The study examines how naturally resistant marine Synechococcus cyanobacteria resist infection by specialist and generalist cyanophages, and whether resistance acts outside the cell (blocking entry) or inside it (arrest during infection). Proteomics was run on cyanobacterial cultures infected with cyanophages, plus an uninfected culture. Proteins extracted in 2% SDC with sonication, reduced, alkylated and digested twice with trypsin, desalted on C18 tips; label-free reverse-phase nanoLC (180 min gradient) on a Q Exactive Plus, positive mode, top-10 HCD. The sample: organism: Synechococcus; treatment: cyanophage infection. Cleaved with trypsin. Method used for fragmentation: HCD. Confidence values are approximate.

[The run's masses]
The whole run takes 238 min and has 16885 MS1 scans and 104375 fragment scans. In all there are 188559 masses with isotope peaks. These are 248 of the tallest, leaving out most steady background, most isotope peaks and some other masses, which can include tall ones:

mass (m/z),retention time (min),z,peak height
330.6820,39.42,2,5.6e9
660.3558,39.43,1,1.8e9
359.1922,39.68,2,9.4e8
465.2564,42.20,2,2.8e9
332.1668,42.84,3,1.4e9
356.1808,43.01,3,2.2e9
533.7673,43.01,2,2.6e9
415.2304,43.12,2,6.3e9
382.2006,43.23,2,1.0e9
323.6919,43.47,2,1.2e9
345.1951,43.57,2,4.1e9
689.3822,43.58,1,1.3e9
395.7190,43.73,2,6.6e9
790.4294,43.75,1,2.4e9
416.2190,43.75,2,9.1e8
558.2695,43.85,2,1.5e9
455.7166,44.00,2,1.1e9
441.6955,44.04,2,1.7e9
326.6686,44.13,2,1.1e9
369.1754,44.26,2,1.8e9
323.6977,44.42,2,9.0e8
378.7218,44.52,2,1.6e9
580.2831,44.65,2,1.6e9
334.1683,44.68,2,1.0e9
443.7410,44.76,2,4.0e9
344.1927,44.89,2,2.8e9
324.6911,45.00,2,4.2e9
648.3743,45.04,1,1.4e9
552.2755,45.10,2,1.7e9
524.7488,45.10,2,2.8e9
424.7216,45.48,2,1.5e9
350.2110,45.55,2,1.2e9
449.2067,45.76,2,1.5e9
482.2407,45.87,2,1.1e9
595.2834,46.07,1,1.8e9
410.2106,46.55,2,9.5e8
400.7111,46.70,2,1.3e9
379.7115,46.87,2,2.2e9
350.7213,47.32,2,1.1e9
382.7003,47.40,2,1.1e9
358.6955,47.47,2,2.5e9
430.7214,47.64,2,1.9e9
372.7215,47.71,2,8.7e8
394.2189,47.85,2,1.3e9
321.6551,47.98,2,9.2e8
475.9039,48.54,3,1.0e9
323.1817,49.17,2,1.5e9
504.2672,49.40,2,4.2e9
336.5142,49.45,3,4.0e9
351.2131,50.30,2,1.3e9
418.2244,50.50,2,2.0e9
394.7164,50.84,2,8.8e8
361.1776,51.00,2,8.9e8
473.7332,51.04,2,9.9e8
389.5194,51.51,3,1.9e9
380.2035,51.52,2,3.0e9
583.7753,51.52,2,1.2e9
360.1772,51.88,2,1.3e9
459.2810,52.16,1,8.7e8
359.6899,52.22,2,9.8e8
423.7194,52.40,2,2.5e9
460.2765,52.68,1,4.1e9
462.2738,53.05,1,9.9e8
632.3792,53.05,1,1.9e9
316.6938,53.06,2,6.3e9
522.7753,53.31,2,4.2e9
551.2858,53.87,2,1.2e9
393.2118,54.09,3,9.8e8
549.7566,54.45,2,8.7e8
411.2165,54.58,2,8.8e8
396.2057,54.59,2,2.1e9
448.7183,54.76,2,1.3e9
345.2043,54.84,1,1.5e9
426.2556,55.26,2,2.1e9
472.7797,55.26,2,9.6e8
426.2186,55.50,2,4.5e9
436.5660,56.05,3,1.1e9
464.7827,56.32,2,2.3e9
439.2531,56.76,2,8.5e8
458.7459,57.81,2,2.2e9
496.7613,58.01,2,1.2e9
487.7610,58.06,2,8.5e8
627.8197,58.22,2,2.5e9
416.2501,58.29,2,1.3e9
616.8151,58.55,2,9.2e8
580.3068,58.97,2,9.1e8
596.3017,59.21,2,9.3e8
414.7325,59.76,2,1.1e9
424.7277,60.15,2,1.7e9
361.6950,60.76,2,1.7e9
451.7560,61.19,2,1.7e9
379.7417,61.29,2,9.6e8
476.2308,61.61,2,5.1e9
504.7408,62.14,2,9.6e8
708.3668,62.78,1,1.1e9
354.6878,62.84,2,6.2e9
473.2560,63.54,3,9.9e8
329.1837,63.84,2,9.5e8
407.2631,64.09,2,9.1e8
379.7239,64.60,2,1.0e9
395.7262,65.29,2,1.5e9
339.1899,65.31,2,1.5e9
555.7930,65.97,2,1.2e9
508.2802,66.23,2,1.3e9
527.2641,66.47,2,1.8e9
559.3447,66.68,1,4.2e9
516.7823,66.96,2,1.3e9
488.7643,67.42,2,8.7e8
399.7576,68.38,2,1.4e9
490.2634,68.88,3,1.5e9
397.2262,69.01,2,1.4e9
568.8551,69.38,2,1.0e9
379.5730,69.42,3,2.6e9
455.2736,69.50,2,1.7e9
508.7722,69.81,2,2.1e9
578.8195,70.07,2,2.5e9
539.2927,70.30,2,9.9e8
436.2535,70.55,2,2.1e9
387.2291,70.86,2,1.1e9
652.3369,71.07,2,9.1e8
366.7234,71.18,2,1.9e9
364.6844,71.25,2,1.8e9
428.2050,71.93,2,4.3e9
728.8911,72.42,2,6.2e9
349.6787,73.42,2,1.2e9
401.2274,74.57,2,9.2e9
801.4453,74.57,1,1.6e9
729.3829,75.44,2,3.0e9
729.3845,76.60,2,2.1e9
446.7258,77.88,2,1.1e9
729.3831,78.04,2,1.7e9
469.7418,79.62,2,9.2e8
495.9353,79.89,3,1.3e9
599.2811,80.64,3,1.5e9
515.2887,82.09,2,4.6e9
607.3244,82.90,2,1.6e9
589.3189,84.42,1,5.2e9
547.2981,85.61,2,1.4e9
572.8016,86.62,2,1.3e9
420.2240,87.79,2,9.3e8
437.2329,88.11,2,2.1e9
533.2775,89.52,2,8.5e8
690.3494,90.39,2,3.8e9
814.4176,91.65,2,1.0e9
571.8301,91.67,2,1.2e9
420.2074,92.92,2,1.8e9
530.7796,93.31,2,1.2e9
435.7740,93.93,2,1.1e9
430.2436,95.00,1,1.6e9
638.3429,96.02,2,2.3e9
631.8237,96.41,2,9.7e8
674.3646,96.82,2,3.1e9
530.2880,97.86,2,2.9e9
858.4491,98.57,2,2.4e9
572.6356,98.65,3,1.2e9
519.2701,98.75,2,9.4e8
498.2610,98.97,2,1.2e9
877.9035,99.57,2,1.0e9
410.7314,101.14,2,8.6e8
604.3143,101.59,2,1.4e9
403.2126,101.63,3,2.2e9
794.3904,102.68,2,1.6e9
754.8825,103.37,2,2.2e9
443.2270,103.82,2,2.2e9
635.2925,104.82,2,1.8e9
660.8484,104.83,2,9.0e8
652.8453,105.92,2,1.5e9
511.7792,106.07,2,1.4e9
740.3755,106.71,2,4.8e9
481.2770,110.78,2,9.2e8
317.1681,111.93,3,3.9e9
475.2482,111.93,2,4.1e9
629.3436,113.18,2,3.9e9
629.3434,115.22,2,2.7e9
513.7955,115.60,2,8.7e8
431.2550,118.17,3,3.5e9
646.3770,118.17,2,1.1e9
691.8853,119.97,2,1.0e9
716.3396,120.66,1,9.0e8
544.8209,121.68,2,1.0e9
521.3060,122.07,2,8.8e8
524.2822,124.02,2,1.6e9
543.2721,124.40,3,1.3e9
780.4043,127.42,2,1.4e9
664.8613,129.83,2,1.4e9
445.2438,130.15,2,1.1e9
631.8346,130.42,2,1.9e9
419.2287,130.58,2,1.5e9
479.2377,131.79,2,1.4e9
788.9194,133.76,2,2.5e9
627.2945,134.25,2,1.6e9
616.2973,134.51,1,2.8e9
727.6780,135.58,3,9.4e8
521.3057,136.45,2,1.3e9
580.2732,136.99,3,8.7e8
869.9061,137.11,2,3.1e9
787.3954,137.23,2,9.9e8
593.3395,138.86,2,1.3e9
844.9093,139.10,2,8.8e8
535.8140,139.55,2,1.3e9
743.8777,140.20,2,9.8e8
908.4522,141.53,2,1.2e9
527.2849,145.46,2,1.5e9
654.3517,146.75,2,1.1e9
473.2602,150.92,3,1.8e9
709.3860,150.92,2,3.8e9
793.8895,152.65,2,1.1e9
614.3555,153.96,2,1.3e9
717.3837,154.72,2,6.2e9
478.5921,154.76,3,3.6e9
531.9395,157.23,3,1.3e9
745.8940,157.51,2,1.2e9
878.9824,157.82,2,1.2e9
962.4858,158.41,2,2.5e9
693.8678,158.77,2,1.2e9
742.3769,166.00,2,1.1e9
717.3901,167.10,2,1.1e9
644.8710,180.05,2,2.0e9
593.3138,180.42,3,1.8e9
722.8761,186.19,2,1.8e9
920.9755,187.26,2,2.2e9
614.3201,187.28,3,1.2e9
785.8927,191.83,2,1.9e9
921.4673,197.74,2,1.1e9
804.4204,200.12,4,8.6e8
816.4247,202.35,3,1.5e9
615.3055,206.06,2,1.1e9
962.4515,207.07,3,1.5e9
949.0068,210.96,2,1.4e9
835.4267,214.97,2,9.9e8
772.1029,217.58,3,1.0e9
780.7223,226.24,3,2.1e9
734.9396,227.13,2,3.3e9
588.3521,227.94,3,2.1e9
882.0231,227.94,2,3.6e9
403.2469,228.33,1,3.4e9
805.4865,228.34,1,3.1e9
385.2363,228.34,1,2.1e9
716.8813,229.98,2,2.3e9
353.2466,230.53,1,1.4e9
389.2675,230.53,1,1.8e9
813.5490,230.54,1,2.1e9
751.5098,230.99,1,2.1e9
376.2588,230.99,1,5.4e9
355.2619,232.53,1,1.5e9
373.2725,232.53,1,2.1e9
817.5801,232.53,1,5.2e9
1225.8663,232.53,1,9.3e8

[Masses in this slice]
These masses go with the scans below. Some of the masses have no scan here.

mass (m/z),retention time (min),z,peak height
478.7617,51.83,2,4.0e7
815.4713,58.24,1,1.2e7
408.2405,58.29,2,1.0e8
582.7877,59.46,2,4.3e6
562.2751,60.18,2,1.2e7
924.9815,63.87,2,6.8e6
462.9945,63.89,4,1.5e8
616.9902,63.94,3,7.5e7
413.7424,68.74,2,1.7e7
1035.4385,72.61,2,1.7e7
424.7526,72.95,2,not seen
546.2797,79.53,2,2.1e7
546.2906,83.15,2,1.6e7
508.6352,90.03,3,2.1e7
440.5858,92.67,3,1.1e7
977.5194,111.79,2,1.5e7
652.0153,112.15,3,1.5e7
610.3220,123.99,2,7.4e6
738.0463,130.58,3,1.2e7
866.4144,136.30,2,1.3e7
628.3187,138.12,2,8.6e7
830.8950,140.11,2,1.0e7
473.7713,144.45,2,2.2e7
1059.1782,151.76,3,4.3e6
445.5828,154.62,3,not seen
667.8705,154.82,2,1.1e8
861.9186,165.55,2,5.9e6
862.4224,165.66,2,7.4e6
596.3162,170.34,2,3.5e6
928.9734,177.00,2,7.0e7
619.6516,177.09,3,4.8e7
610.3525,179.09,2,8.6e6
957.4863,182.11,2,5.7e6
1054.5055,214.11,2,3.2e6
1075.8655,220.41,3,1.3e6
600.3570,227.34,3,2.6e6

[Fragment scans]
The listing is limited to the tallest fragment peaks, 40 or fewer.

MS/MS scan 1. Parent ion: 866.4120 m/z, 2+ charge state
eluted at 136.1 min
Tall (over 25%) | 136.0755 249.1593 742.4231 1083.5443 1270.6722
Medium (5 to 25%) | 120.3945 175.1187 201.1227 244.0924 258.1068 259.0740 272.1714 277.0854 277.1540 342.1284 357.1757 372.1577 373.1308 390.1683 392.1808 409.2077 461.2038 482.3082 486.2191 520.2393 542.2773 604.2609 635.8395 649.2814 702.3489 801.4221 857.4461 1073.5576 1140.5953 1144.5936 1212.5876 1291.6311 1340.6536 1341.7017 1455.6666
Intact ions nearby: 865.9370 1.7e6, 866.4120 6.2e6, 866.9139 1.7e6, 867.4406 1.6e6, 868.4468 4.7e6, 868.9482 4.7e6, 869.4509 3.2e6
Marked peaks:
- y1 +R, 175.12
- y2 +P, 272.17
- y4 +PL, 482.31
- y6 +PY, 742.42
- y7 +D, 857.45
- y9 +PE, 1083.54
- y9++, 542.28
- y10 +E, 1212.59
- y11 +Q, 1340.65
- y12 +D, 1455.67
- b2 +YL, 277.15
- b3 +D, 392.18
- b4 +Q, 520.24
- b5 +E, 649.28
- a2, 249.16
- internal DQ, 244.09
- internal QE, 258.11
- internal PED, 342.13
- internal LDQ, 357.18
- internal LDQE, 486.22
- immonium Y, 136.08
Putative peptide: YLDQEPEDPYPLPR
How sure: 99%
Looks chimeric with: EM[+15.9949]LAPTSAIVGQGLGDR (2+), giving b2 277.09, b3 390.17, b4 461.20, y7 702.35, y8 801.42, y13 1270.67, y14 1341.70

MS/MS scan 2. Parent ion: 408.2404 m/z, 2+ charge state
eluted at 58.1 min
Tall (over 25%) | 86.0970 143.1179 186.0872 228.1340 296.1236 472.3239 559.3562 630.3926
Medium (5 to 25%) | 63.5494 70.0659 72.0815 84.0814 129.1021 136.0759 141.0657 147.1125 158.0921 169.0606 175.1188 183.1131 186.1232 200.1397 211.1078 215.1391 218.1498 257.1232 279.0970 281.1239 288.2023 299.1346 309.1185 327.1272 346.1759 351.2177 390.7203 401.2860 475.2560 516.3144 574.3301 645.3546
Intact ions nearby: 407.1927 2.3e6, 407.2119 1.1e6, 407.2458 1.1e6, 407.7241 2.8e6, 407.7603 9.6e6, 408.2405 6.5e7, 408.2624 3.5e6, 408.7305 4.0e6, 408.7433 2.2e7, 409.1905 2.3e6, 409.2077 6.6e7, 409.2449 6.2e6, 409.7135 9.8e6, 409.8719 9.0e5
Marked peaks:
- y1 +R, 175.12
- y2 +I, 288.20
- y3 +I, 401.29
- y4 +A, 472.32
- y5 +S, 559.36
- y6 +A, 630.39
- b2 +AN, 186.09
- b3 +A, 257.12
- b2-NH3, 169.06
- b4-NH3, 327.13
- a2, 158.09
- immonium L/I, 86.10
Putative peptide: ANASAIIR
How sure: 99%

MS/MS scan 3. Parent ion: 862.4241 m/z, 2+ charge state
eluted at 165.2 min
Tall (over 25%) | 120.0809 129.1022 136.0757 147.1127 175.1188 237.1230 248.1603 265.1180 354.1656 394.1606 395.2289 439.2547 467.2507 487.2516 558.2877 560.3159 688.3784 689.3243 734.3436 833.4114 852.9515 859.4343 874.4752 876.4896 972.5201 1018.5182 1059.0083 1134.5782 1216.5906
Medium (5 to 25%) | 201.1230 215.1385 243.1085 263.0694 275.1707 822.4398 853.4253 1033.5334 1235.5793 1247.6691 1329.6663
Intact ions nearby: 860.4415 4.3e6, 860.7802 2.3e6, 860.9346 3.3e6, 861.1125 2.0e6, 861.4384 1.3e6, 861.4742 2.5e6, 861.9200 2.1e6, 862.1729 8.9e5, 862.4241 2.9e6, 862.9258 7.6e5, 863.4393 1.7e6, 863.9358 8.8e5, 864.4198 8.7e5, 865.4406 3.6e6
Marked peaks:
- y1 +K, 147.11
- y2 +Q, 275.17
- y4 +PD, 487.25
- y5 +A, 558.29
- y6 +M, 689.32
- y8 +GI, 859.43
- y9 +I, 972.52
- y11 +DE, 1216.59
- y12 +L, 1329.67
- b2 +TY, 265.12
- b3 +E, 394.16
- y1-H2O, 129.10
- a2, 237.12
- immonium Y, 136.08
Putative peptide: TYELDEIGIMAPDQK isolated at M+1
How sure: 90%

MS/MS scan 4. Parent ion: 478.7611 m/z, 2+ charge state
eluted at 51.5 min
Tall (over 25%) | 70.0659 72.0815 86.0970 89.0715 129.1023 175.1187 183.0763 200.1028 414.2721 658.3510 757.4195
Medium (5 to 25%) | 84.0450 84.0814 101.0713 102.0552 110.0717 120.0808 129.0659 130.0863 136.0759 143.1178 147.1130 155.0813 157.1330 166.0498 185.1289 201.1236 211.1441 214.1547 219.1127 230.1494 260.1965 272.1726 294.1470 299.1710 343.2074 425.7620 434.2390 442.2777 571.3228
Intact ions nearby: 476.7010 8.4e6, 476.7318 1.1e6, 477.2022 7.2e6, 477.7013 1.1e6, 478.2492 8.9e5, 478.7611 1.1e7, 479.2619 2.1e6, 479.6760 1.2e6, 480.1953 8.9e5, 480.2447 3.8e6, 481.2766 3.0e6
Marked peaks:
- y1 +R, 175.12
- y2 +P, 272.17
- y3 +A, 343.21
- y4 +V, 442.28
- y5 +E, 571.32
- y6 +S, 658.35
- y7 +V, 757.42
- b2 +AQ, 200.10
- b3 +V, 299.17
- y8-H2O++, 434.24
- b2-NH3, 183.08
- immonium P, 70.07
- immonium V, 72.08
- immonium E-H2O, 84.05
- immonium Q, 101.07
- immonium E, 102.06
Putative peptide: AQVSEVAPR
How sure: 99%

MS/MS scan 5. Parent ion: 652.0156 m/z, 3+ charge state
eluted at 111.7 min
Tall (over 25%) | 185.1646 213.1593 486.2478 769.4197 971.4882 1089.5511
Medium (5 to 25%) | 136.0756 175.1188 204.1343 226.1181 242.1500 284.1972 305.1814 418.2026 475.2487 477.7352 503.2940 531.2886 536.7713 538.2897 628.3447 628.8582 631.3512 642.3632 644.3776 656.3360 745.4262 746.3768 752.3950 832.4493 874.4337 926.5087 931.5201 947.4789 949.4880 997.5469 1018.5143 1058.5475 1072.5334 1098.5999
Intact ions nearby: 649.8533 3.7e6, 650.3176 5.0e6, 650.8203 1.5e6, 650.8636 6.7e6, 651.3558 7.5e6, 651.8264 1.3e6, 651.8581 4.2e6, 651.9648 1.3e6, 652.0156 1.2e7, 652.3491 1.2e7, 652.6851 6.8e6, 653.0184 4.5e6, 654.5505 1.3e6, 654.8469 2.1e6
Marked peaks:
- y1 +R, 175.12
- y4 +SIQ, 503.29
- y5 +Q, 631.35
- y6 +D, 746.38
- y7 +Q, 874.43
- y8 +P, 971.49
- y8++, 486.25
- y9 +T, 1072.53
- y9++, 536.77
- b2 +LQ, 242.15
- b6, 656.34
- b7 +L, 769.42
- y8-NH3++, 477.74
- b7-NH3, 752.40
- a6, 628.34
- internal PQ, 226.12
Putative peptide: LQQQSALLTPQDQSIQR
How sure: 99%

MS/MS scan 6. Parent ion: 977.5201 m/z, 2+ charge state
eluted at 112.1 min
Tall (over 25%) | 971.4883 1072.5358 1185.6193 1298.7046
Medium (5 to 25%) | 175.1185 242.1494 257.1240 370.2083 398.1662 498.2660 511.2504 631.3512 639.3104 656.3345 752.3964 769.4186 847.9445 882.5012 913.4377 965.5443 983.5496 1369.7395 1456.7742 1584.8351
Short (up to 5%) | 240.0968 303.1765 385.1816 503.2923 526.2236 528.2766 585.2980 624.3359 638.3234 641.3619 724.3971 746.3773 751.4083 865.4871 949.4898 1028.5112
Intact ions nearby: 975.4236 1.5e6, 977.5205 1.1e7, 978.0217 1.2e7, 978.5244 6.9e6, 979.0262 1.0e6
The same neutral mass as scan 5, in a different charge state and at about the same time. Shared peaks include scan 5's b6, b7, y1, y4, y5, y6, y8 and y9.
Marked peaks:
- y1 +R, 175.12
- y2 +Q, 303.18
- y4 +SI, 503.29
- y5 +Q, 631.35
- y6 +D, 746.38
- y8 +PQ, 971.49
- y9 +T, 1072.54
- y10 +L, 1185.62
- y11 +L, 1298.70
- y12 +A, 1369.74
- y13 +S, 1456.77
- y14 +Q, 1584.84
- b2 +LQ, 242.15
- b3 +Q, 370.21
- b4 +Q, 498.27
- b5 +S, 585.30
- b6 +A, 656.33
- b7 +L, 769.42
- b8 +L, 882.50
- b9 +T, 983.55
- y15-H2O++, 847.94
- b6-H2O, 638.32
- b6-NH3, 639.31
- b7-H2O, 751.41
- b7-NH3, 752.40
- b9-H2O, 965.54
- internal QQ, 257.12
- internal QQQ, 385.18
Putative peptide: LQQQSALLTPQDQSIQR
How sure: 99%

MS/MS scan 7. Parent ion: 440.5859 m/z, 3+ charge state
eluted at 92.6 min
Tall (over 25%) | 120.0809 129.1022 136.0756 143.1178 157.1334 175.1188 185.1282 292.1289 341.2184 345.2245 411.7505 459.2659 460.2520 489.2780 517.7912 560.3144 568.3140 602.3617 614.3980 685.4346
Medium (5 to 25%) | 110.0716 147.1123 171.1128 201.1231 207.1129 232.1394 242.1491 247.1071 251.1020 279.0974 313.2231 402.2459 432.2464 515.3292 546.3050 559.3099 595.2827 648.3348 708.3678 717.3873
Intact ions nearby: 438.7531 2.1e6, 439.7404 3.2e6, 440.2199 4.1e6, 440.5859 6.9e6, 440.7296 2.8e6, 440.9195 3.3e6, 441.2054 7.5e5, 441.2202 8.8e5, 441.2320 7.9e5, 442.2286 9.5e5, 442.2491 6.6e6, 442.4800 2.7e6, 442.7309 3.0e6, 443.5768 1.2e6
Marked peaks:
- y1 +R, 175.12
- y3 +IN, 402.25
- y4 +L, 515.33
- y5 +V, 614.40
- y6 +A, 685.43
- y7++ +H, 411.75
- y9++ +PD, 517.79
- y10++ +T, 568.31
- b2 +AI, 185.13
- y10-H2O++, 559.31
- a2, 157.13
- internal LIN, 341.22
- immonium H, 110.07
Putative peptide: AITPDHAVLINR
How sure: 99%

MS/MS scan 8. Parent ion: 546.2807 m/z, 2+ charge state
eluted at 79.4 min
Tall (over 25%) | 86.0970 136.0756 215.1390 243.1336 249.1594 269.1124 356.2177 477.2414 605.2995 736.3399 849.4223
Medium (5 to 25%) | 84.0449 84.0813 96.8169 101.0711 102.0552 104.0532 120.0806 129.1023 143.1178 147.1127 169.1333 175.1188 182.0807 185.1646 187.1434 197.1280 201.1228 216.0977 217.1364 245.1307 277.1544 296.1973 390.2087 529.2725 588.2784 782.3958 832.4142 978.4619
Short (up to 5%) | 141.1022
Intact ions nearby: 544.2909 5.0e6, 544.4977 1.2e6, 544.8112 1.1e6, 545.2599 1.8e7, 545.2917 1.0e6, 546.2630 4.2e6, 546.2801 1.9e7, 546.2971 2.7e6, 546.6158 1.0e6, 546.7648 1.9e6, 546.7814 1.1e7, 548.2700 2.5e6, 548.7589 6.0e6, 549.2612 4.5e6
Marked peaks:
- y1 +R, 175.12
- y3 +SQ, 390.21
- y4 +S, 477.24
- y5 +Q, 605.30
- y6 +M, 736.34
- y7 +L, 849.42
- y8 +E, 978.46
- b2 +LE, 243.13
- b3 +L, 356.22
- y5-NH3, 588.28
- a2, 215.14
- internal QS, 216.10
- internal LM-CO, 217.14
- internal LM, 245.13
- immonium E-H2O, 84.04
- immonium L/I, 86.10
- immonium Q, 101.07
- immonium E, 102.06
- immonium M, 104.05
Putative peptide: LELMQSSQR
How sure: 99%

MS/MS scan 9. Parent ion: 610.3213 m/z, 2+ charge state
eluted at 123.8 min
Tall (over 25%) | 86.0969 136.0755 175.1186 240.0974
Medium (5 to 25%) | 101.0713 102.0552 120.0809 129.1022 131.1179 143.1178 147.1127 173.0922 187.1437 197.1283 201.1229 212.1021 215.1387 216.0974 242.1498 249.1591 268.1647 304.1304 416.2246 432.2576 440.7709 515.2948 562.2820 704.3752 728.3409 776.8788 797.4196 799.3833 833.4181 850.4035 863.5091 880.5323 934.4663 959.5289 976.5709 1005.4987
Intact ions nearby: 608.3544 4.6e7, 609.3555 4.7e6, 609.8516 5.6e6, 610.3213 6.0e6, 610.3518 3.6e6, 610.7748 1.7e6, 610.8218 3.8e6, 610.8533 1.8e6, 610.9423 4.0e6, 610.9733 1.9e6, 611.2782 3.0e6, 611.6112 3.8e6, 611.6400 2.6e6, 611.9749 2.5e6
Marked peaks:
- y1 +R, 175.12
- y6, 704.38
- y7 +E, 833.42
- y8 +T, 934.47
- y9 +A, 1005.50
- b2 +IT, 215.14
- y4-NH3, 515.29
- b2-H2O, 197.13
- b3-H2O, 268.16
- a2, 187.14
- internal TA, 173.09
- immonium L/I, 86.10
- immonium E, 102.06
Putative peptide: ITATEGDLLMR
How sure: 99%

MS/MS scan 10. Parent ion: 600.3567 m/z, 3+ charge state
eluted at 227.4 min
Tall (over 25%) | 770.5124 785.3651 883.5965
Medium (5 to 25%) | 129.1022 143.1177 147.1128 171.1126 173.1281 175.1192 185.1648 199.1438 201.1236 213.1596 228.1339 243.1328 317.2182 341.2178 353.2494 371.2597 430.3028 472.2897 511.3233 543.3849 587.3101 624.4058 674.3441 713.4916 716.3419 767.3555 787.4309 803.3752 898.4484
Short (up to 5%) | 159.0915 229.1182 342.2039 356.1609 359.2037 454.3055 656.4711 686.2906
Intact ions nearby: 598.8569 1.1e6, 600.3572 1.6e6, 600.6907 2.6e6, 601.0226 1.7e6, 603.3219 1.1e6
Marked peaks:
- y1 +K, 147.11
- y3 +GI, 317.22
- y4 +L, 430.30
- y5 +L, 543.38
- y6 +I, 656.47
- y7 +G, 713.49
- y8 +G, 770.51
- y9 +L, 883.60
- b2 +VL, 213.16
- b3 +E, 342.20
- b7, 716.34
- b8 +S, 803.38
- y1-H2O, 129.10
- b8-H2O, 785.37
- b9-H2O, 898.45
- a2, 185.16
- internal LG-CO, 143.12
- internal LG, 171.11
- internal SI-CO, 173.13
- internal SI, 201.12
- internal LGG, 228.13
- internal LE, 243.13
- internal ILGG, 341.22
Putative peptide: VLESTGESILGGILLGIK
How sure: 99%

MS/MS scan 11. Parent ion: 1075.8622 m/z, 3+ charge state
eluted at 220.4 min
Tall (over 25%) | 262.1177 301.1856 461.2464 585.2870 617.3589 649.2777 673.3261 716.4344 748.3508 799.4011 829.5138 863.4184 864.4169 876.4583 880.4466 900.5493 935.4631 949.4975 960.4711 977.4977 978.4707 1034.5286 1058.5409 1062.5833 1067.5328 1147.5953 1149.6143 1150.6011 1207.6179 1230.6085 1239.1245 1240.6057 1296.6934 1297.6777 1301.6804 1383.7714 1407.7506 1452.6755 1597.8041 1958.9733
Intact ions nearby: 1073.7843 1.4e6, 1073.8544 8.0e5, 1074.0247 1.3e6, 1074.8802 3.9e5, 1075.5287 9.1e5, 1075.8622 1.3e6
Marked peaks:
- y3 +GPK, 301.19
- y9, 949.50
- y10 +I, 1062.58
- y11 +S, 1149.61
- y12 +F, 1296.69
- y15 +PGM[+15.9949], 1597.80
- y15++, 799.40
- y24++, 1239.12
- b6, 585.29
- b7 +Y, 748.35
- y24-NH3++, 1230.61
Putative peptide: AVVEDAYPGDVIGLNNPGM[+15.9949]FSIGDTLYVGPK isolated at M+1
How sure: 35%
Competing matches: AVVEDAYPGDVIGLNNP[+15.9949]GMFSIGDTLYVGPK isolated at M+1 35%; AVVEDAYPGDVIGLNN[+0.9840]PGM[+15.9949]FSIGDTLYVGPK 10%; AVVEDAYPGDVIGLN[+0.9840]NPGM[+15.9949]FSIGDTLYVGPK 10%

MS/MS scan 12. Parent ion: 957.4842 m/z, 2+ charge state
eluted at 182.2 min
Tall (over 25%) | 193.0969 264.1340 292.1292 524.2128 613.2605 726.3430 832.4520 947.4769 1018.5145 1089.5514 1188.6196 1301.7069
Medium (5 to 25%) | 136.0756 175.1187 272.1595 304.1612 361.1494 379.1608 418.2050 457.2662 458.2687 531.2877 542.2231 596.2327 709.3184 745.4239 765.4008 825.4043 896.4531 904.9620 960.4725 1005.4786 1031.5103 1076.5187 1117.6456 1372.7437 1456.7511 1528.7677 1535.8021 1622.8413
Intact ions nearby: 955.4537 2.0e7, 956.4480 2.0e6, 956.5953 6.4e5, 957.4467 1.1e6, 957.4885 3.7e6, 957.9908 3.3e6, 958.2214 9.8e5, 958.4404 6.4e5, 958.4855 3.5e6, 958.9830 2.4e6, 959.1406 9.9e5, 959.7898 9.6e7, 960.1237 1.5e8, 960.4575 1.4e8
Marked peaks:
- y1 +R, 175.12
- y2 +E, 304.16
- y3 +N, 418.21
- y4 +L, 531.29
- y6 +TI, 745.42
- y7 +S, 832.45
- y8 +D, 947.48
- y9 +A, 1018.51
- y10 +A, 1089.55
- y11 +V, 1188.62
- y12 +L, 1301.71
- y13 +A, 1372.74
- y14 +Y, 1535.80
- y15 +S, 1622.84
- b2 +[+57.0215]-YA, 292.13
- b3 +S, 379.16
- b4 +Y, 542.22
- b5 +A, 613.26
- b6 +L, 726.34
- b8 +VA, 896.45
- b3-H2O, 361.15
- b4-H2O, 524.21
- a1, 193.10
- a2, 264.13
- immonium Y, 136.08
Putative peptide: [+57.0215]-YASYALVAADSTILNER
How sure: 70%

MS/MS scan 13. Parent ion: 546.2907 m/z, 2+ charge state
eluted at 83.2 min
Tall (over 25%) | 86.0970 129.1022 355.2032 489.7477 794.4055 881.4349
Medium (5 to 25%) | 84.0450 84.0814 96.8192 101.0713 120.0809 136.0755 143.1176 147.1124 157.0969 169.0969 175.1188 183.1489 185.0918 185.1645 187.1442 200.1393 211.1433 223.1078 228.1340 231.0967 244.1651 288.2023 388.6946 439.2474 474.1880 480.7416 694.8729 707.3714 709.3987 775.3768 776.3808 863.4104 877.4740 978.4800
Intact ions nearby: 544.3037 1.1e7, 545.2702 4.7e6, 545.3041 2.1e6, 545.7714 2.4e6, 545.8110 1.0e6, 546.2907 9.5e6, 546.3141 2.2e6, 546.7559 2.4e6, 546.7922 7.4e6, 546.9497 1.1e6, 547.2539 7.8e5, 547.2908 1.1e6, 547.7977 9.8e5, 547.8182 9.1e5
Marked peaks:
- y1 +K, 147.11
- y2 +P, 244.17
- y7, 707.37
- y8 +S, 794.41
- y9 +S, 881.43
- y10 +P, 978.48
- y10++, 489.75
- b2 +LP, 211.14
- y1-H2O, 129.10
- y10-H2O++, 480.74
- a2, 183.15
- internal PS-CO, 157.10
- internal PS, 185.09
- immonium K-NH3, 84.08
- immonium L/I, 86.10
- immonium F, 120.08
Putative peptide: LPSSGTFTGPK
How sure: 99%

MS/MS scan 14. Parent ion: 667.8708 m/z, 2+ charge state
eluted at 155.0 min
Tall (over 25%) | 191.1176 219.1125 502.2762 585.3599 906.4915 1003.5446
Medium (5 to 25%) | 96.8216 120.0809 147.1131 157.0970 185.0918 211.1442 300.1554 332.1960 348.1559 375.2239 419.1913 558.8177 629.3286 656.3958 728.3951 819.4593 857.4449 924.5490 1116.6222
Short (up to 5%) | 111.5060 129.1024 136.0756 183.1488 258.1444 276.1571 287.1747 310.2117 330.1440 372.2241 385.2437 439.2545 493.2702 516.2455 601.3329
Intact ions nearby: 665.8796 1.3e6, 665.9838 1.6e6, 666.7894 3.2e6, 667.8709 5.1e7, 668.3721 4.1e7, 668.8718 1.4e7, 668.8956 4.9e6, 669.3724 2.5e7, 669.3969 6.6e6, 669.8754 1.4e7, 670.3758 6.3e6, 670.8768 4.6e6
Marked peaks:
- y1 +K, 147.11
- y2 +E, 276.16
- y3 +V, 375.22
- y5 +PI, 585.36
- y6 +A, 656.40
- y7 +Y, 819.46
- y8 +S, 906.49
- y9 +P, 1003.54
- y9++, 502.28
- y10 +L, 1116.62
- y10++, 558.82
- b2 +AF, 219.11
- b3 +L, 332.20
- y1-H2O, 129.10
- y2-H2O, 258.14
- y9-H2O++, 493.27
- a2, 191.12
- internal PS-CO, 157.10
- internal LP-CO, 183.15
- internal PS, 185.09
- internal LP, 211.14
- internal PIV, 310.21
- internal PSY-H2O, 330.14
- internal PSY, 348.16
- internal PSYA, 419.19
- internal PIVE, 439.25
- internal PSYAP, 516.25
- internal PSYAPI, 629.33
- immonium F, 120.08
- immonium Y, 136.08
Putative peptide: AFLPSYAPIVEK
How sure: 99%

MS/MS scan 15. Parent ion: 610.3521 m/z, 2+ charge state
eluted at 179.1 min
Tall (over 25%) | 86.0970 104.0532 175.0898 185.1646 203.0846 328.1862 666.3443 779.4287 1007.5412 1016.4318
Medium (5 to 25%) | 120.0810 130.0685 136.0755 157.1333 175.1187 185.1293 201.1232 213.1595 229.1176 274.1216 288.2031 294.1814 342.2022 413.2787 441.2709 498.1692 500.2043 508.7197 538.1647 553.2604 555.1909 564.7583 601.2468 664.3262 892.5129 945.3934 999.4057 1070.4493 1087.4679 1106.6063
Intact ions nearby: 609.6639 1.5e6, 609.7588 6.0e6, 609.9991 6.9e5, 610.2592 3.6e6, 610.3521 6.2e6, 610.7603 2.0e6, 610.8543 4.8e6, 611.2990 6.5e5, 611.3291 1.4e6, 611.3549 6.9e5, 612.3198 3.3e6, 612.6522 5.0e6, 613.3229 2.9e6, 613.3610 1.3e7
Marked peaks:
- y2 +FK, 294.18
- y5 +GSD, 553.26
- y6 +L, 666.34
- y7 +L, 779.43
- y8 +I, 892.51
- y9 +D, 1007.54
- y10 +V, 1106.61
- b2 +IV, 213.16
- b3 +D, 328.19
- b4 +I, 441.27
- a2, 185.16
- a4, 413.28
- internal DI-CO, 201.12
- internal DI, 229.12
- internal DIL, 342.20
- immonium L/I, 86.10
- immonium F, 120.08
Putative peptide: IVDILLGSDFK
How sure: 99%

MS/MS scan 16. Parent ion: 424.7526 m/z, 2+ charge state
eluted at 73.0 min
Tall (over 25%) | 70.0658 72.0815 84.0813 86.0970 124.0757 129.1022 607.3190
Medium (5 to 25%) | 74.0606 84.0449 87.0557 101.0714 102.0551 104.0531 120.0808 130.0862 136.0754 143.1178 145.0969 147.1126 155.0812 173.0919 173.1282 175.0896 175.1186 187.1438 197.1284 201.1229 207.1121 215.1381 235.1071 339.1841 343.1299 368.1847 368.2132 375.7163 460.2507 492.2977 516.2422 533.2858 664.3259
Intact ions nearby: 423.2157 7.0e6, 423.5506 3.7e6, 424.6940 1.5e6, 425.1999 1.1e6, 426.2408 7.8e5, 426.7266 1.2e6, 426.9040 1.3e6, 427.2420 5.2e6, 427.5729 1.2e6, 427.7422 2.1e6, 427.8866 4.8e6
Marked peaks:
- y1 +R, 175.12
- y4 +LGF, 492.30
- y5 +D, 607.32
- y6++ +K, 368.21
- immonium K-NH3, 84.08
- immonium L/I, 86.10
- immonium F, 120.08
Putative peptide: LKDLGFR
How sure: 95%

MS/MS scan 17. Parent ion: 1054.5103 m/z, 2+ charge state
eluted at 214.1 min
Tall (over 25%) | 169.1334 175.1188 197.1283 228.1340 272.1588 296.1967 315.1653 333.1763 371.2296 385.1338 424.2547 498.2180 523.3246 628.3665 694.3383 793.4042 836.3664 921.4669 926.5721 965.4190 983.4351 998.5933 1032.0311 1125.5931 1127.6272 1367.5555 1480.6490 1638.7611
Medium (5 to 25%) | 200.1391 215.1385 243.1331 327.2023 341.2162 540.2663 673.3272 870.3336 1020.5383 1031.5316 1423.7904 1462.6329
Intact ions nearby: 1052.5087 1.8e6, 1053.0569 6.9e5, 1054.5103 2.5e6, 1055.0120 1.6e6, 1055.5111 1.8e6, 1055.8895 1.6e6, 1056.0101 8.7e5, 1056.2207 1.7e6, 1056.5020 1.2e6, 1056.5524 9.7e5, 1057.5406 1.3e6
Marked peaks:
- y3 +QVS, 333.18
- y6 +PVV, 628.37
- b2 +EL, 243.13
- b7, 836.37
- b8 +F, 983.44
- b12, 1367.56
- b13 +I, 1480.65
- y3-H2O, 315.17
- b5-H2O, 540.27
- b8-H2O, 965.42
- b13-H2O, 1462.63
- a2, 215.14
- internal PVV, 296.20
- internal VVQ, 327.20
- internal PGDD, 385.13
- internal PVVQ, 424.25
- internal PGDDI, 498.22
- internal PVVQV, 523.32
Putative peptide: ELLDSYDFPGDDIPVVQVS
How sure: 90%

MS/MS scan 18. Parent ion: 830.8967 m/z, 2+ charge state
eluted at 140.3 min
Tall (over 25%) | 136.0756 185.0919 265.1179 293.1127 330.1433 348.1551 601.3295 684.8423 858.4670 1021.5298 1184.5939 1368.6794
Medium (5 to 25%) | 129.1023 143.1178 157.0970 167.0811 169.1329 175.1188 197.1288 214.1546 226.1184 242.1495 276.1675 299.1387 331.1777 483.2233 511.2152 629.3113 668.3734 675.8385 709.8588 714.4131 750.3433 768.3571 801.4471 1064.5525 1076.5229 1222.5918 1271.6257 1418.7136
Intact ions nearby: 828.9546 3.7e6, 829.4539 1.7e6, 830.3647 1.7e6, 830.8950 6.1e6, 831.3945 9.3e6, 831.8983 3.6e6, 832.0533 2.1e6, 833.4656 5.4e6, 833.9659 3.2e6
Marked peaks:
- y1 +R, 175.12
- y2 +T, 276.17
- y5 +PEV, 601.33
- y6 +L, 714.41
- y7 +S, 801.45
- y8 +G, 858.47
- y9 +Y, 1021.53
- y10 +Y, 1184.59
- y11 +S, 1271.63
- y12 +P, 1368.68
- y12++, 684.84
- b2 +YE, 293.11
- y12-H2O++, 675.84
- a2, 265.12
- internal PS-CO, 157.10
- internal PS-H2O, 167.08
- internal PS, 185.09
- internal PSY-H2O, 330.14
- internal PSY, 348.16
- internal PSYY, 511.22
- immonium Y, 136.08
Putative peptide: YEPSYYGSLPEVTR
How sure: 99%

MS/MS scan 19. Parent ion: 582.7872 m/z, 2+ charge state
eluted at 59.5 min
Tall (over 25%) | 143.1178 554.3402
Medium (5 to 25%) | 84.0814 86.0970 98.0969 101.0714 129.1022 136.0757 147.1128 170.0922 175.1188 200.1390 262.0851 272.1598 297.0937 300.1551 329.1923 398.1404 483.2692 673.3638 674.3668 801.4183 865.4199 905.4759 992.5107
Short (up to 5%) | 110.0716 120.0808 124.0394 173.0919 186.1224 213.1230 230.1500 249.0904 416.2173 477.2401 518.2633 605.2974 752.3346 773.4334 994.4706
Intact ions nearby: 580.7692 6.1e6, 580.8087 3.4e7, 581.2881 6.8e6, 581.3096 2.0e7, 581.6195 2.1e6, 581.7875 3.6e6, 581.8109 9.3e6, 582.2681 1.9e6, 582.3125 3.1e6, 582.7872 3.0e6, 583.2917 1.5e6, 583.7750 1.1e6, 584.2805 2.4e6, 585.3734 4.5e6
Against scan 8, this peptide measures about 73.01 Da heavier. Recurring here: that scan's y1, y4 and y5.
Marked peaks:
- y1 +R, 175.12
- y4 +SSQ, 477.24
- y5 +Q, 605.30
- y6 +M[+15.9949], 752.33
- y7 +L, 865.42
- y8 +E, 994.47
- b2 +[+57.0215]-LE, 300.16
- y7-CH4SO, 801.42
- a1, 143.12
- a2, 272.16
- immonium L/I, 86.10
- immonium Q, 101.07
Putative peptide: [+57.0215]-LELM[+15.9949]QSSQR
How sure: 75%

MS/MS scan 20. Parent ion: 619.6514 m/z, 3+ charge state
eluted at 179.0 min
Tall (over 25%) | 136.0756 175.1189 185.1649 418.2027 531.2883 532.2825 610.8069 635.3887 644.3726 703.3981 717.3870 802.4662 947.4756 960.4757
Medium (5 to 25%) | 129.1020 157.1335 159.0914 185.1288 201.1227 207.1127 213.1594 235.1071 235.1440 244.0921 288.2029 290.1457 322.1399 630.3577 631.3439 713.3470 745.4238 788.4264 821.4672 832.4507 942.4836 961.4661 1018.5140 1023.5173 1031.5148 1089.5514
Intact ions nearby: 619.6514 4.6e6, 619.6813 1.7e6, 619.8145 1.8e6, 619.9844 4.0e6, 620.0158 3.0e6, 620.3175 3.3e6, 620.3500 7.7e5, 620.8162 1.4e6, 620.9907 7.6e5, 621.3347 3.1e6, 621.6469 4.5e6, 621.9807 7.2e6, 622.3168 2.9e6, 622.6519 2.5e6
Marked peaks:
- y1 +R, 175.12
- y3 +NE, 418.20
- y4 +L, 531.29
- y5 +I, 644.37
- y6 +T, 745.42
- y7 +S, 832.45
- y8 +D, 947.48
- y9 +A, 1018.51
- y10 +A, 1089.55
- b2 +YA, 235.11
- b3 +S, 322.14
- a2, 207.11
- immonium Y, 136.08
Putative peptide: YASYALVAADSTILNER
How sure: 99%

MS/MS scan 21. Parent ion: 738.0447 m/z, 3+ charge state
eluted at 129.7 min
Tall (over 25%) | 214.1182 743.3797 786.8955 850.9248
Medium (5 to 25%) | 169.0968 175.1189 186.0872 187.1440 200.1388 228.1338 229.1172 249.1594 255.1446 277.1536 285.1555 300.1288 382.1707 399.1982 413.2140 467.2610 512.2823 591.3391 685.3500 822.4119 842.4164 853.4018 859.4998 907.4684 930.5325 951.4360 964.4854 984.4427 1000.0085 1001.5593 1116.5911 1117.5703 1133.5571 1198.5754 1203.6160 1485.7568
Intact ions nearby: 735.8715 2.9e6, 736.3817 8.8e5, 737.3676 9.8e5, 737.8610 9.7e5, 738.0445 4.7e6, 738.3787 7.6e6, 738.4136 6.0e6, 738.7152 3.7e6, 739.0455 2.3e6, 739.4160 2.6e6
Marked peaks:
- y8, 930.53
- y9 +A, 1001.56
- y10 +D, 1116.59
- y11 +S, 1203.62
- y14 +PNA, 1485.76
- y14++, 743.38
- y15++ +S, 786.90
- y16++ +A, 822.41
- y17++ +G, 850.92
- y18++ +I, 907.47
- y19++ +N, 964.49
- y20++ +A, 1000.01
- b2 +VN, 214.12
- b3 +A, 285.16
- b4 +N, 399.20
- b5 +I, 512.28
- y17-NH3++, 842.42
- b4-NH3, 382.17
- internal NA, 186.09
- internal NI-CO, 200.14
- internal NI, 228.13
- internal EV, 229.12
- internal NAN, 300.13
- internal NANI, 413.21
Putative peptide: VNANIGASPNASDAAEEVNKLK
How sure: 99%

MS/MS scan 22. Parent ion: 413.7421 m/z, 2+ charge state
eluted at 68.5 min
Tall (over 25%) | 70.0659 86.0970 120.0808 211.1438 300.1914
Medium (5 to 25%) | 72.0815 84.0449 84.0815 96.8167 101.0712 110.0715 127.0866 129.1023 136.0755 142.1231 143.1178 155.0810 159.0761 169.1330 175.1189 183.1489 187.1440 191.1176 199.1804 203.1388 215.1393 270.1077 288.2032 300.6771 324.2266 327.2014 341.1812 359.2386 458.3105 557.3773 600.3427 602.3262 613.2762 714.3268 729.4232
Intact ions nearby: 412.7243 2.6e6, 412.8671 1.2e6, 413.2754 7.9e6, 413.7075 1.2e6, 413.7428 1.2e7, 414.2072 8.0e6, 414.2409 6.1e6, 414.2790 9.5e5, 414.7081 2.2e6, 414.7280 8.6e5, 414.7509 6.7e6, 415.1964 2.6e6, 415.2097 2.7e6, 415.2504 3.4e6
Marked peaks:
- y1 +R, 175.12
- y2 +I, 288.20
- y3 +A, 359.24
- y4 +V, 458.31
- y5 +V, 557.38
- y7 +GD, 729.42
- b2 +PG, 155.08
- b3 +D, 270.11
- a2, 127.09
- immonium P, 70.07
- immonium V, 72.08
- immonium L/I, 86.10
Putative peptide: PGDVVAIR
How sure: 99%

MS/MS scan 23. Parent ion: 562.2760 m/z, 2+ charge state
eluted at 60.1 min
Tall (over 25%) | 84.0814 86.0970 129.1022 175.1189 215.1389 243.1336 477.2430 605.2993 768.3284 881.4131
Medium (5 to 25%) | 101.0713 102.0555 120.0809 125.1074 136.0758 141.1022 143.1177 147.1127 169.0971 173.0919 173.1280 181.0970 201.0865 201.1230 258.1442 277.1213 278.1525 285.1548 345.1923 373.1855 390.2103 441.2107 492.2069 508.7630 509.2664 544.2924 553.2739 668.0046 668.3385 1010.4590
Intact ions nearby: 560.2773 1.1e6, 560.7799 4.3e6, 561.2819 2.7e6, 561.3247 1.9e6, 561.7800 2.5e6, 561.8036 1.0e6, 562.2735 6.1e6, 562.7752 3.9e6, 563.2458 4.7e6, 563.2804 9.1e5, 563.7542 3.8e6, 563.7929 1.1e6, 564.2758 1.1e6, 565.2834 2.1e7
Compared with scan 8, the neutral mass is about 31.99 Da heavier. The peaks in common include that scan's b2, y1, y3, y4 and y5. Moved by the same mass: that scan's y6 to 768.33, y7 to 881.41, y8 to 1010.46.
Marked peaks:
- y1 +R, 175.12
- y3 +SQ, 390.21
- y4 +S, 477.24
- y5 +Q, 605.30
- y6 +M[+31.9898], 768.33
- y7 +L, 881.41
- y7++, 441.21
- y8 +E, 1010.46
- b2 +LE, 243.13
- y3-NH3, 373.19
- a2, 215.14
- prec-H2O++, 553.27
- internal LM[+31.9898], 277.12
- immonium L/I, 86.10
- immonium Q, 101.07
- immonium E, 102.06
Putative peptide: LELM[+31.9898]QSSQR
How sure: 90%

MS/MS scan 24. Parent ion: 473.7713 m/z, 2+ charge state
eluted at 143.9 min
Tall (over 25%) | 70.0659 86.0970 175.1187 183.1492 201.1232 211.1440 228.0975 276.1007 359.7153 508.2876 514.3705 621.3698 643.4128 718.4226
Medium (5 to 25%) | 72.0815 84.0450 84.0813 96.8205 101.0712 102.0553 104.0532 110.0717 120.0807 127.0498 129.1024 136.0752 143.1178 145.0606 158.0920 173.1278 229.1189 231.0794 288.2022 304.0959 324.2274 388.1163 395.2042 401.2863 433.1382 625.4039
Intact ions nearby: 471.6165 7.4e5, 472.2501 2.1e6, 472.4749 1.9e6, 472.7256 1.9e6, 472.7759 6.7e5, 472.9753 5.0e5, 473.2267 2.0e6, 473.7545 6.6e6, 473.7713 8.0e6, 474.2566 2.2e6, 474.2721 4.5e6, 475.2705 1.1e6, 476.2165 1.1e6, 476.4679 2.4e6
Marked peaks:
- y1 +R, 175.12
- y3 +YG, 395.20
- y4 +L, 508.29
- y5 +L, 621.37
- y6 +P, 718.42
- y6++, 359.72
- b2 +DI, 229.12
- y1-NH3, 158.09
- a2, 201.12
- internal IP-CO, 183.15
- internal IP, 211.14
- internal IPL, 324.23
- immonium P, 70.07
- immonium L/I, 86.10
- immonium Y, 136.08
Putative peptide: DIPLLYGR
How sure: 85%
Competing matches: DLPLLYGR 15%
Mass alone cannot separate the I and L versions.

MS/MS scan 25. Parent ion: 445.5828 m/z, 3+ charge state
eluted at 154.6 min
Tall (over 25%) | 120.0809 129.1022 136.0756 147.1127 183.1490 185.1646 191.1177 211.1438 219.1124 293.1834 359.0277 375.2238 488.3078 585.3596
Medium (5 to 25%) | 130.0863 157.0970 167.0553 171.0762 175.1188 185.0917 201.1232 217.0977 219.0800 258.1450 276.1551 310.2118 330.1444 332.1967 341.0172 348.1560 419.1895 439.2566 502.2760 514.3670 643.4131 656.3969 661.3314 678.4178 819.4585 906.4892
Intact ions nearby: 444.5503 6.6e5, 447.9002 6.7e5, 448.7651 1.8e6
Same neutral mass as scan 14, in a different charge state and at about the same time. The peaks in common include scan 14's y1, y2, y3, y5, y6, y7, y8 and y9++.
Marked peaks:
- y1 +K, 147.11
- y2 +E, 276.16
- y3 +V, 375.22
- y4 +I, 488.31
- y5 +P, 585.36
- y5++, 293.18
- y6 +A, 656.40
- y7 +Y, 819.46
- y8 +S, 906.49
- y9++ +P, 502.28
- b2 +AF, 219.11
- b3 +L, 332.20
- y1-H2O, 129.10
- y1-NH3, 130.09
- y2-H2O, 258.15
- b6-H2O, 661.33
- a2, 191.12
- internal PS-CO, 157.10
- internal LP-CO, 183.15
- internal PS, 185.09
- internal LP, 211.14
- internal PIV, 310.21
- internal PSY-H2O, 330.14
- internal PSY, 348.16
- internal PSYA, 419.19
- internal PIVE, 439.26
- immonium F, 120.08
- immonium Y, 136.08
Putative peptide: AFLPSYAPIVEK
How sure: 99%

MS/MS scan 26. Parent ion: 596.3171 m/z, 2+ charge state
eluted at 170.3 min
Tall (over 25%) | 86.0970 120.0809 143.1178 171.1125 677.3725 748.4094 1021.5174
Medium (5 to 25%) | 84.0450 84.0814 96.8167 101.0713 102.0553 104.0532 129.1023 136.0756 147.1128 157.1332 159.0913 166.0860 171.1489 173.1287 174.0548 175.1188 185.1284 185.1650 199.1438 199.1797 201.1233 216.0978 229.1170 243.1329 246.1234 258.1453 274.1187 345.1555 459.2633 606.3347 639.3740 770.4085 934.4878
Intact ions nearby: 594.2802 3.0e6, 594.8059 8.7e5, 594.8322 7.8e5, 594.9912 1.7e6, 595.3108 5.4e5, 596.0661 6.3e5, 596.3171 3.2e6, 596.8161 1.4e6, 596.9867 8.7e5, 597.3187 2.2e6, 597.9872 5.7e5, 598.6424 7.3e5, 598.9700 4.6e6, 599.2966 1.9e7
Marked peaks:
- y1 +R, 175.12
- y4 +NIG, 459.26
- y5 +F, 606.33
- y6 +A, 677.37
- y7 +A, 748.41
- y8 +W, 934.49
- y9 +S, 1021.52
- b2 +AV, 171.11
- b3 +S, 258.15
- a2, 143.12
- internal SW-CO, 246.12
- internal SW, 274.12
- internal SWA, 345.16
- immonium L/I, 86.10
- immonium F, 120.08
- immonium W, 159.09
Putative peptide: AVSWAAFNIGR
How sure: 99%

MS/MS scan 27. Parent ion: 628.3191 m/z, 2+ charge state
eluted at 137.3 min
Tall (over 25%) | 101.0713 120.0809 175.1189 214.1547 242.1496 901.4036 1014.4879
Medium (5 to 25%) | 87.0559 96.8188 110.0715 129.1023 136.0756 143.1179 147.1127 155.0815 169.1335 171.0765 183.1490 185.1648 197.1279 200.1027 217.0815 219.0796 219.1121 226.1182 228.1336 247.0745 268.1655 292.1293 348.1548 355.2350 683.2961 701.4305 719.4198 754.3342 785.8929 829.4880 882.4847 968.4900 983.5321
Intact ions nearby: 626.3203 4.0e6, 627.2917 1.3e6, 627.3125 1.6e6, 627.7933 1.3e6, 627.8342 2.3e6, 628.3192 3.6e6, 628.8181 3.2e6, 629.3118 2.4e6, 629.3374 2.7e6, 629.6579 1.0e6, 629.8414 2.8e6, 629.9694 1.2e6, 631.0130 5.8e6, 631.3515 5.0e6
Marked peaks:
- y1 +R, 175.12
- y5, 683.30
- y6 +A, 754.33
- y7 +F, 901.40
- y8 +L, 1014.49
- b2 +[+57.0215]-AI, 242.15
- b3 +L, 355.24
- a1, 101.07
- a2, 214.15
- internal ES, 217.08
- internal FA, 219.11
- immonium F, 120.08
- immonium Y, 136.08
Putative peptide: [+57.0215]-AILFAYEESR
How sure: 65%

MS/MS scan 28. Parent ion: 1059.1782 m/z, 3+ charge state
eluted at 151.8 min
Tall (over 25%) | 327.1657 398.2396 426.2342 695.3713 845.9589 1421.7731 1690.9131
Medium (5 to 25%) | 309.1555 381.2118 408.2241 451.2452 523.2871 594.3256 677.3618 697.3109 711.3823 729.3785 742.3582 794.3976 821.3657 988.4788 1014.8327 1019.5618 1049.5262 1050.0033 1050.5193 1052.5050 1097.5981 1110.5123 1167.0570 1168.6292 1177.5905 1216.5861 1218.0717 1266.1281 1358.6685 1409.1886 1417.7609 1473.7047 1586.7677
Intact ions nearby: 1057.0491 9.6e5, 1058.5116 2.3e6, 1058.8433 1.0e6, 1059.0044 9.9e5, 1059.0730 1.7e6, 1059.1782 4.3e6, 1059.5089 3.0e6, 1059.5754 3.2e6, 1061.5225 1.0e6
Marked peaks:
- y8++, 451.25
- y19++, 988.48
- y21++ +ED, 1110.51
- y22++ +L, 1167.06
- y23++ +V, 1216.59
- y24++ +V, 1266.13
- y26++ +GQ, 1358.67
- y27++ +T, 1409.19
- y29+++ +PQ, 1014.83
- b7, 742.36
- prec-H2O+++, 1052.51
Putative peptide: MPQTGQVVLEDGVEVGC[+57.0215]GSTIDRPSVGETR isolated at M+2
How sure: 90%

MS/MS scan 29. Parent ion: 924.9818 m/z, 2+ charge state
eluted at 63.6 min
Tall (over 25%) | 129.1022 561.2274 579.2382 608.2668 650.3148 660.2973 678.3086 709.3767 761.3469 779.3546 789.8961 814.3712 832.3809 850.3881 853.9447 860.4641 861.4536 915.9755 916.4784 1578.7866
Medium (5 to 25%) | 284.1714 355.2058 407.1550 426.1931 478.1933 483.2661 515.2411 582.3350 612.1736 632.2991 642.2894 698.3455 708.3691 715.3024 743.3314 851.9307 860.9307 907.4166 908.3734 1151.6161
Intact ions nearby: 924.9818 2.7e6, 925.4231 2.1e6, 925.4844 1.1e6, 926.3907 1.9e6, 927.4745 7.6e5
Marked peaks:
- y2 +HK, 284.17
- y3 +A, 355.21
- y4 +Q, 483.27
- y5 +V, 582.34
- y10, 1151.62
- y14, 1578.79
- y14++, 789.90
- y15++ +K, 853.94
- b7, 698.35
- b16++, 851.93
- y1-H2O, 129.10
- prec-H2O++, 915.98
- prec-H2O++ isotope, 916.48
Putative peptide: AAKPSQDQEQALVQAHK
How sure: 99%

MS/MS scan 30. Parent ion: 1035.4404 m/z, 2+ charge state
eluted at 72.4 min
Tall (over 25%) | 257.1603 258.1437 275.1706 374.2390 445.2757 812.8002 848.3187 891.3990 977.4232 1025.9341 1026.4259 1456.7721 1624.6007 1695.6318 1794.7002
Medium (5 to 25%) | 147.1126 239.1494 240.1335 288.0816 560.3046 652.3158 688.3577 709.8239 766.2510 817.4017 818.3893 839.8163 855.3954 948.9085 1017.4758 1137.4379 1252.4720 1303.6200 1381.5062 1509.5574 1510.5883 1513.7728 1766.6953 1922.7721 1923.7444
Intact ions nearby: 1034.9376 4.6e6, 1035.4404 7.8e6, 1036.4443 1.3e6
Marked peaks: -
Putative peptide: no confident match
Several fragments fit a peptide of similar m/z: DGDFSEDQSRDEQDAVQK (2+), giving y1 147.11, y2 275.17, b3 288.08, y3 374.24, y4 445.28, y5 560.30, y6 688.36, b7 766.25, y7 817.40, b10 1137.44, b11 1252.47, y11 1303.62, b12 1381.51, b14 1624.60, b15 1695.63, b16 1794.70, b17 1922.77

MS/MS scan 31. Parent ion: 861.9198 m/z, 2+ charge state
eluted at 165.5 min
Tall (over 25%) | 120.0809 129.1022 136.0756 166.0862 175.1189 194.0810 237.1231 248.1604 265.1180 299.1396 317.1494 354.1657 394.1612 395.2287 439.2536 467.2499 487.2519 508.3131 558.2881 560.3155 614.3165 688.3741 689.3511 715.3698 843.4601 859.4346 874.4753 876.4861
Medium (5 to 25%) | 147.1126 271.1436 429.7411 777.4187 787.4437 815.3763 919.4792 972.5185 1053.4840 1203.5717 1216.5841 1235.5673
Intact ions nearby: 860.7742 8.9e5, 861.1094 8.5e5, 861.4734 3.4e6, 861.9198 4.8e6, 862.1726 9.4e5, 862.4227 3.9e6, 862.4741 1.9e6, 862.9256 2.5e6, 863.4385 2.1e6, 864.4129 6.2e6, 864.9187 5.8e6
Marked peaks:
- y1 +K, 147.11
- y4 +PDQ, 487.25
- y5 +A, 558.29
- y8 +GIM, 859.43
- y9 +I, 972.52
- y11 +DE, 1216.58
- b2 +TY, 265.12
- b3 +E, 394.16
- y1-H2O, 129.10
- a2, 237.12
- immonium Y, 136.08
Putative peptide: TYELDEIGIMAPDQK
How sure: 99%

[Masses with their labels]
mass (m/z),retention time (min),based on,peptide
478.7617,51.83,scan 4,AQVSEVAPR
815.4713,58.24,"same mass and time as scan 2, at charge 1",ANASAIIR
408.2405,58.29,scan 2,ANASAIIR
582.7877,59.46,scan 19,[+57.0215]-LELM[+15.9949]QSSQR (uncertain)
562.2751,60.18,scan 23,LELM[+31.9898]QSSQR
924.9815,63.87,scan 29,AAKPSQDQEQALVQAHK
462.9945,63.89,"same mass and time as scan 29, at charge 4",AAKPSQDQEQALVQAHK
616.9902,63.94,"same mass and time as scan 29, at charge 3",AAKPSQDQEQALVQAHK
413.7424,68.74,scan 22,PGDVVAIR
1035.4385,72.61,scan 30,unassigned
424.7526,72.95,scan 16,LKDLGFR
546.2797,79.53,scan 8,LELMQSSQR
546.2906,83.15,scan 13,LPSSGTFTGPK
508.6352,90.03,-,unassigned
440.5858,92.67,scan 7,AITPDHAVLINR
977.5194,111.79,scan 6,LQQQSALLTPQDQSIQR
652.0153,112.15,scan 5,LQQQSALLTPQDQSIQR
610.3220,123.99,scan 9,ITATEGDLLMR
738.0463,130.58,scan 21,VNANIGASPNASDAAEEVNKLK
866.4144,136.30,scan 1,YLDQEPEDPYPLPR
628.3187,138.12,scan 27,[+57.0215]-AILFAYEESR (uncertain)
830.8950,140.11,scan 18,YEPSYYGSLPEVTR
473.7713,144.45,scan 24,DIPLLYGR
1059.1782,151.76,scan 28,MPQTGQVVLEDGVEVGC[+57.0215]GSTIDRPSVGETR isolated at M+2
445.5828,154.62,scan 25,AFLPSYAPIVEK
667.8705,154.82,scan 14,AFLPSYAPIVEK
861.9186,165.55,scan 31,TYELDEIGIMAPDQK
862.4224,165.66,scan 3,TYELDEIGIMAPDQK isolated at M+1
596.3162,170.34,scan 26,AVSWAAFNIGR
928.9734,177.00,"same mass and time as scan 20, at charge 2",YASYALVAADSTILNER
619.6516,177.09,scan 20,YASYALVAADSTILNER
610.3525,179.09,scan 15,IVDILLGSDFK
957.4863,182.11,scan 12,[+57.0215]-YASYALVAADSTILNER (uncertain)
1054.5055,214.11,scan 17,ELLDSYDFPGDDIPVVQVS
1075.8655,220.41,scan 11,AVVEDAYPGDVIGLNNPGM[+15.9949]FSIGDTLYVGPK isolated at M+1 (modification uncertain)
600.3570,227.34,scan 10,VLESTGESILGGILLGIK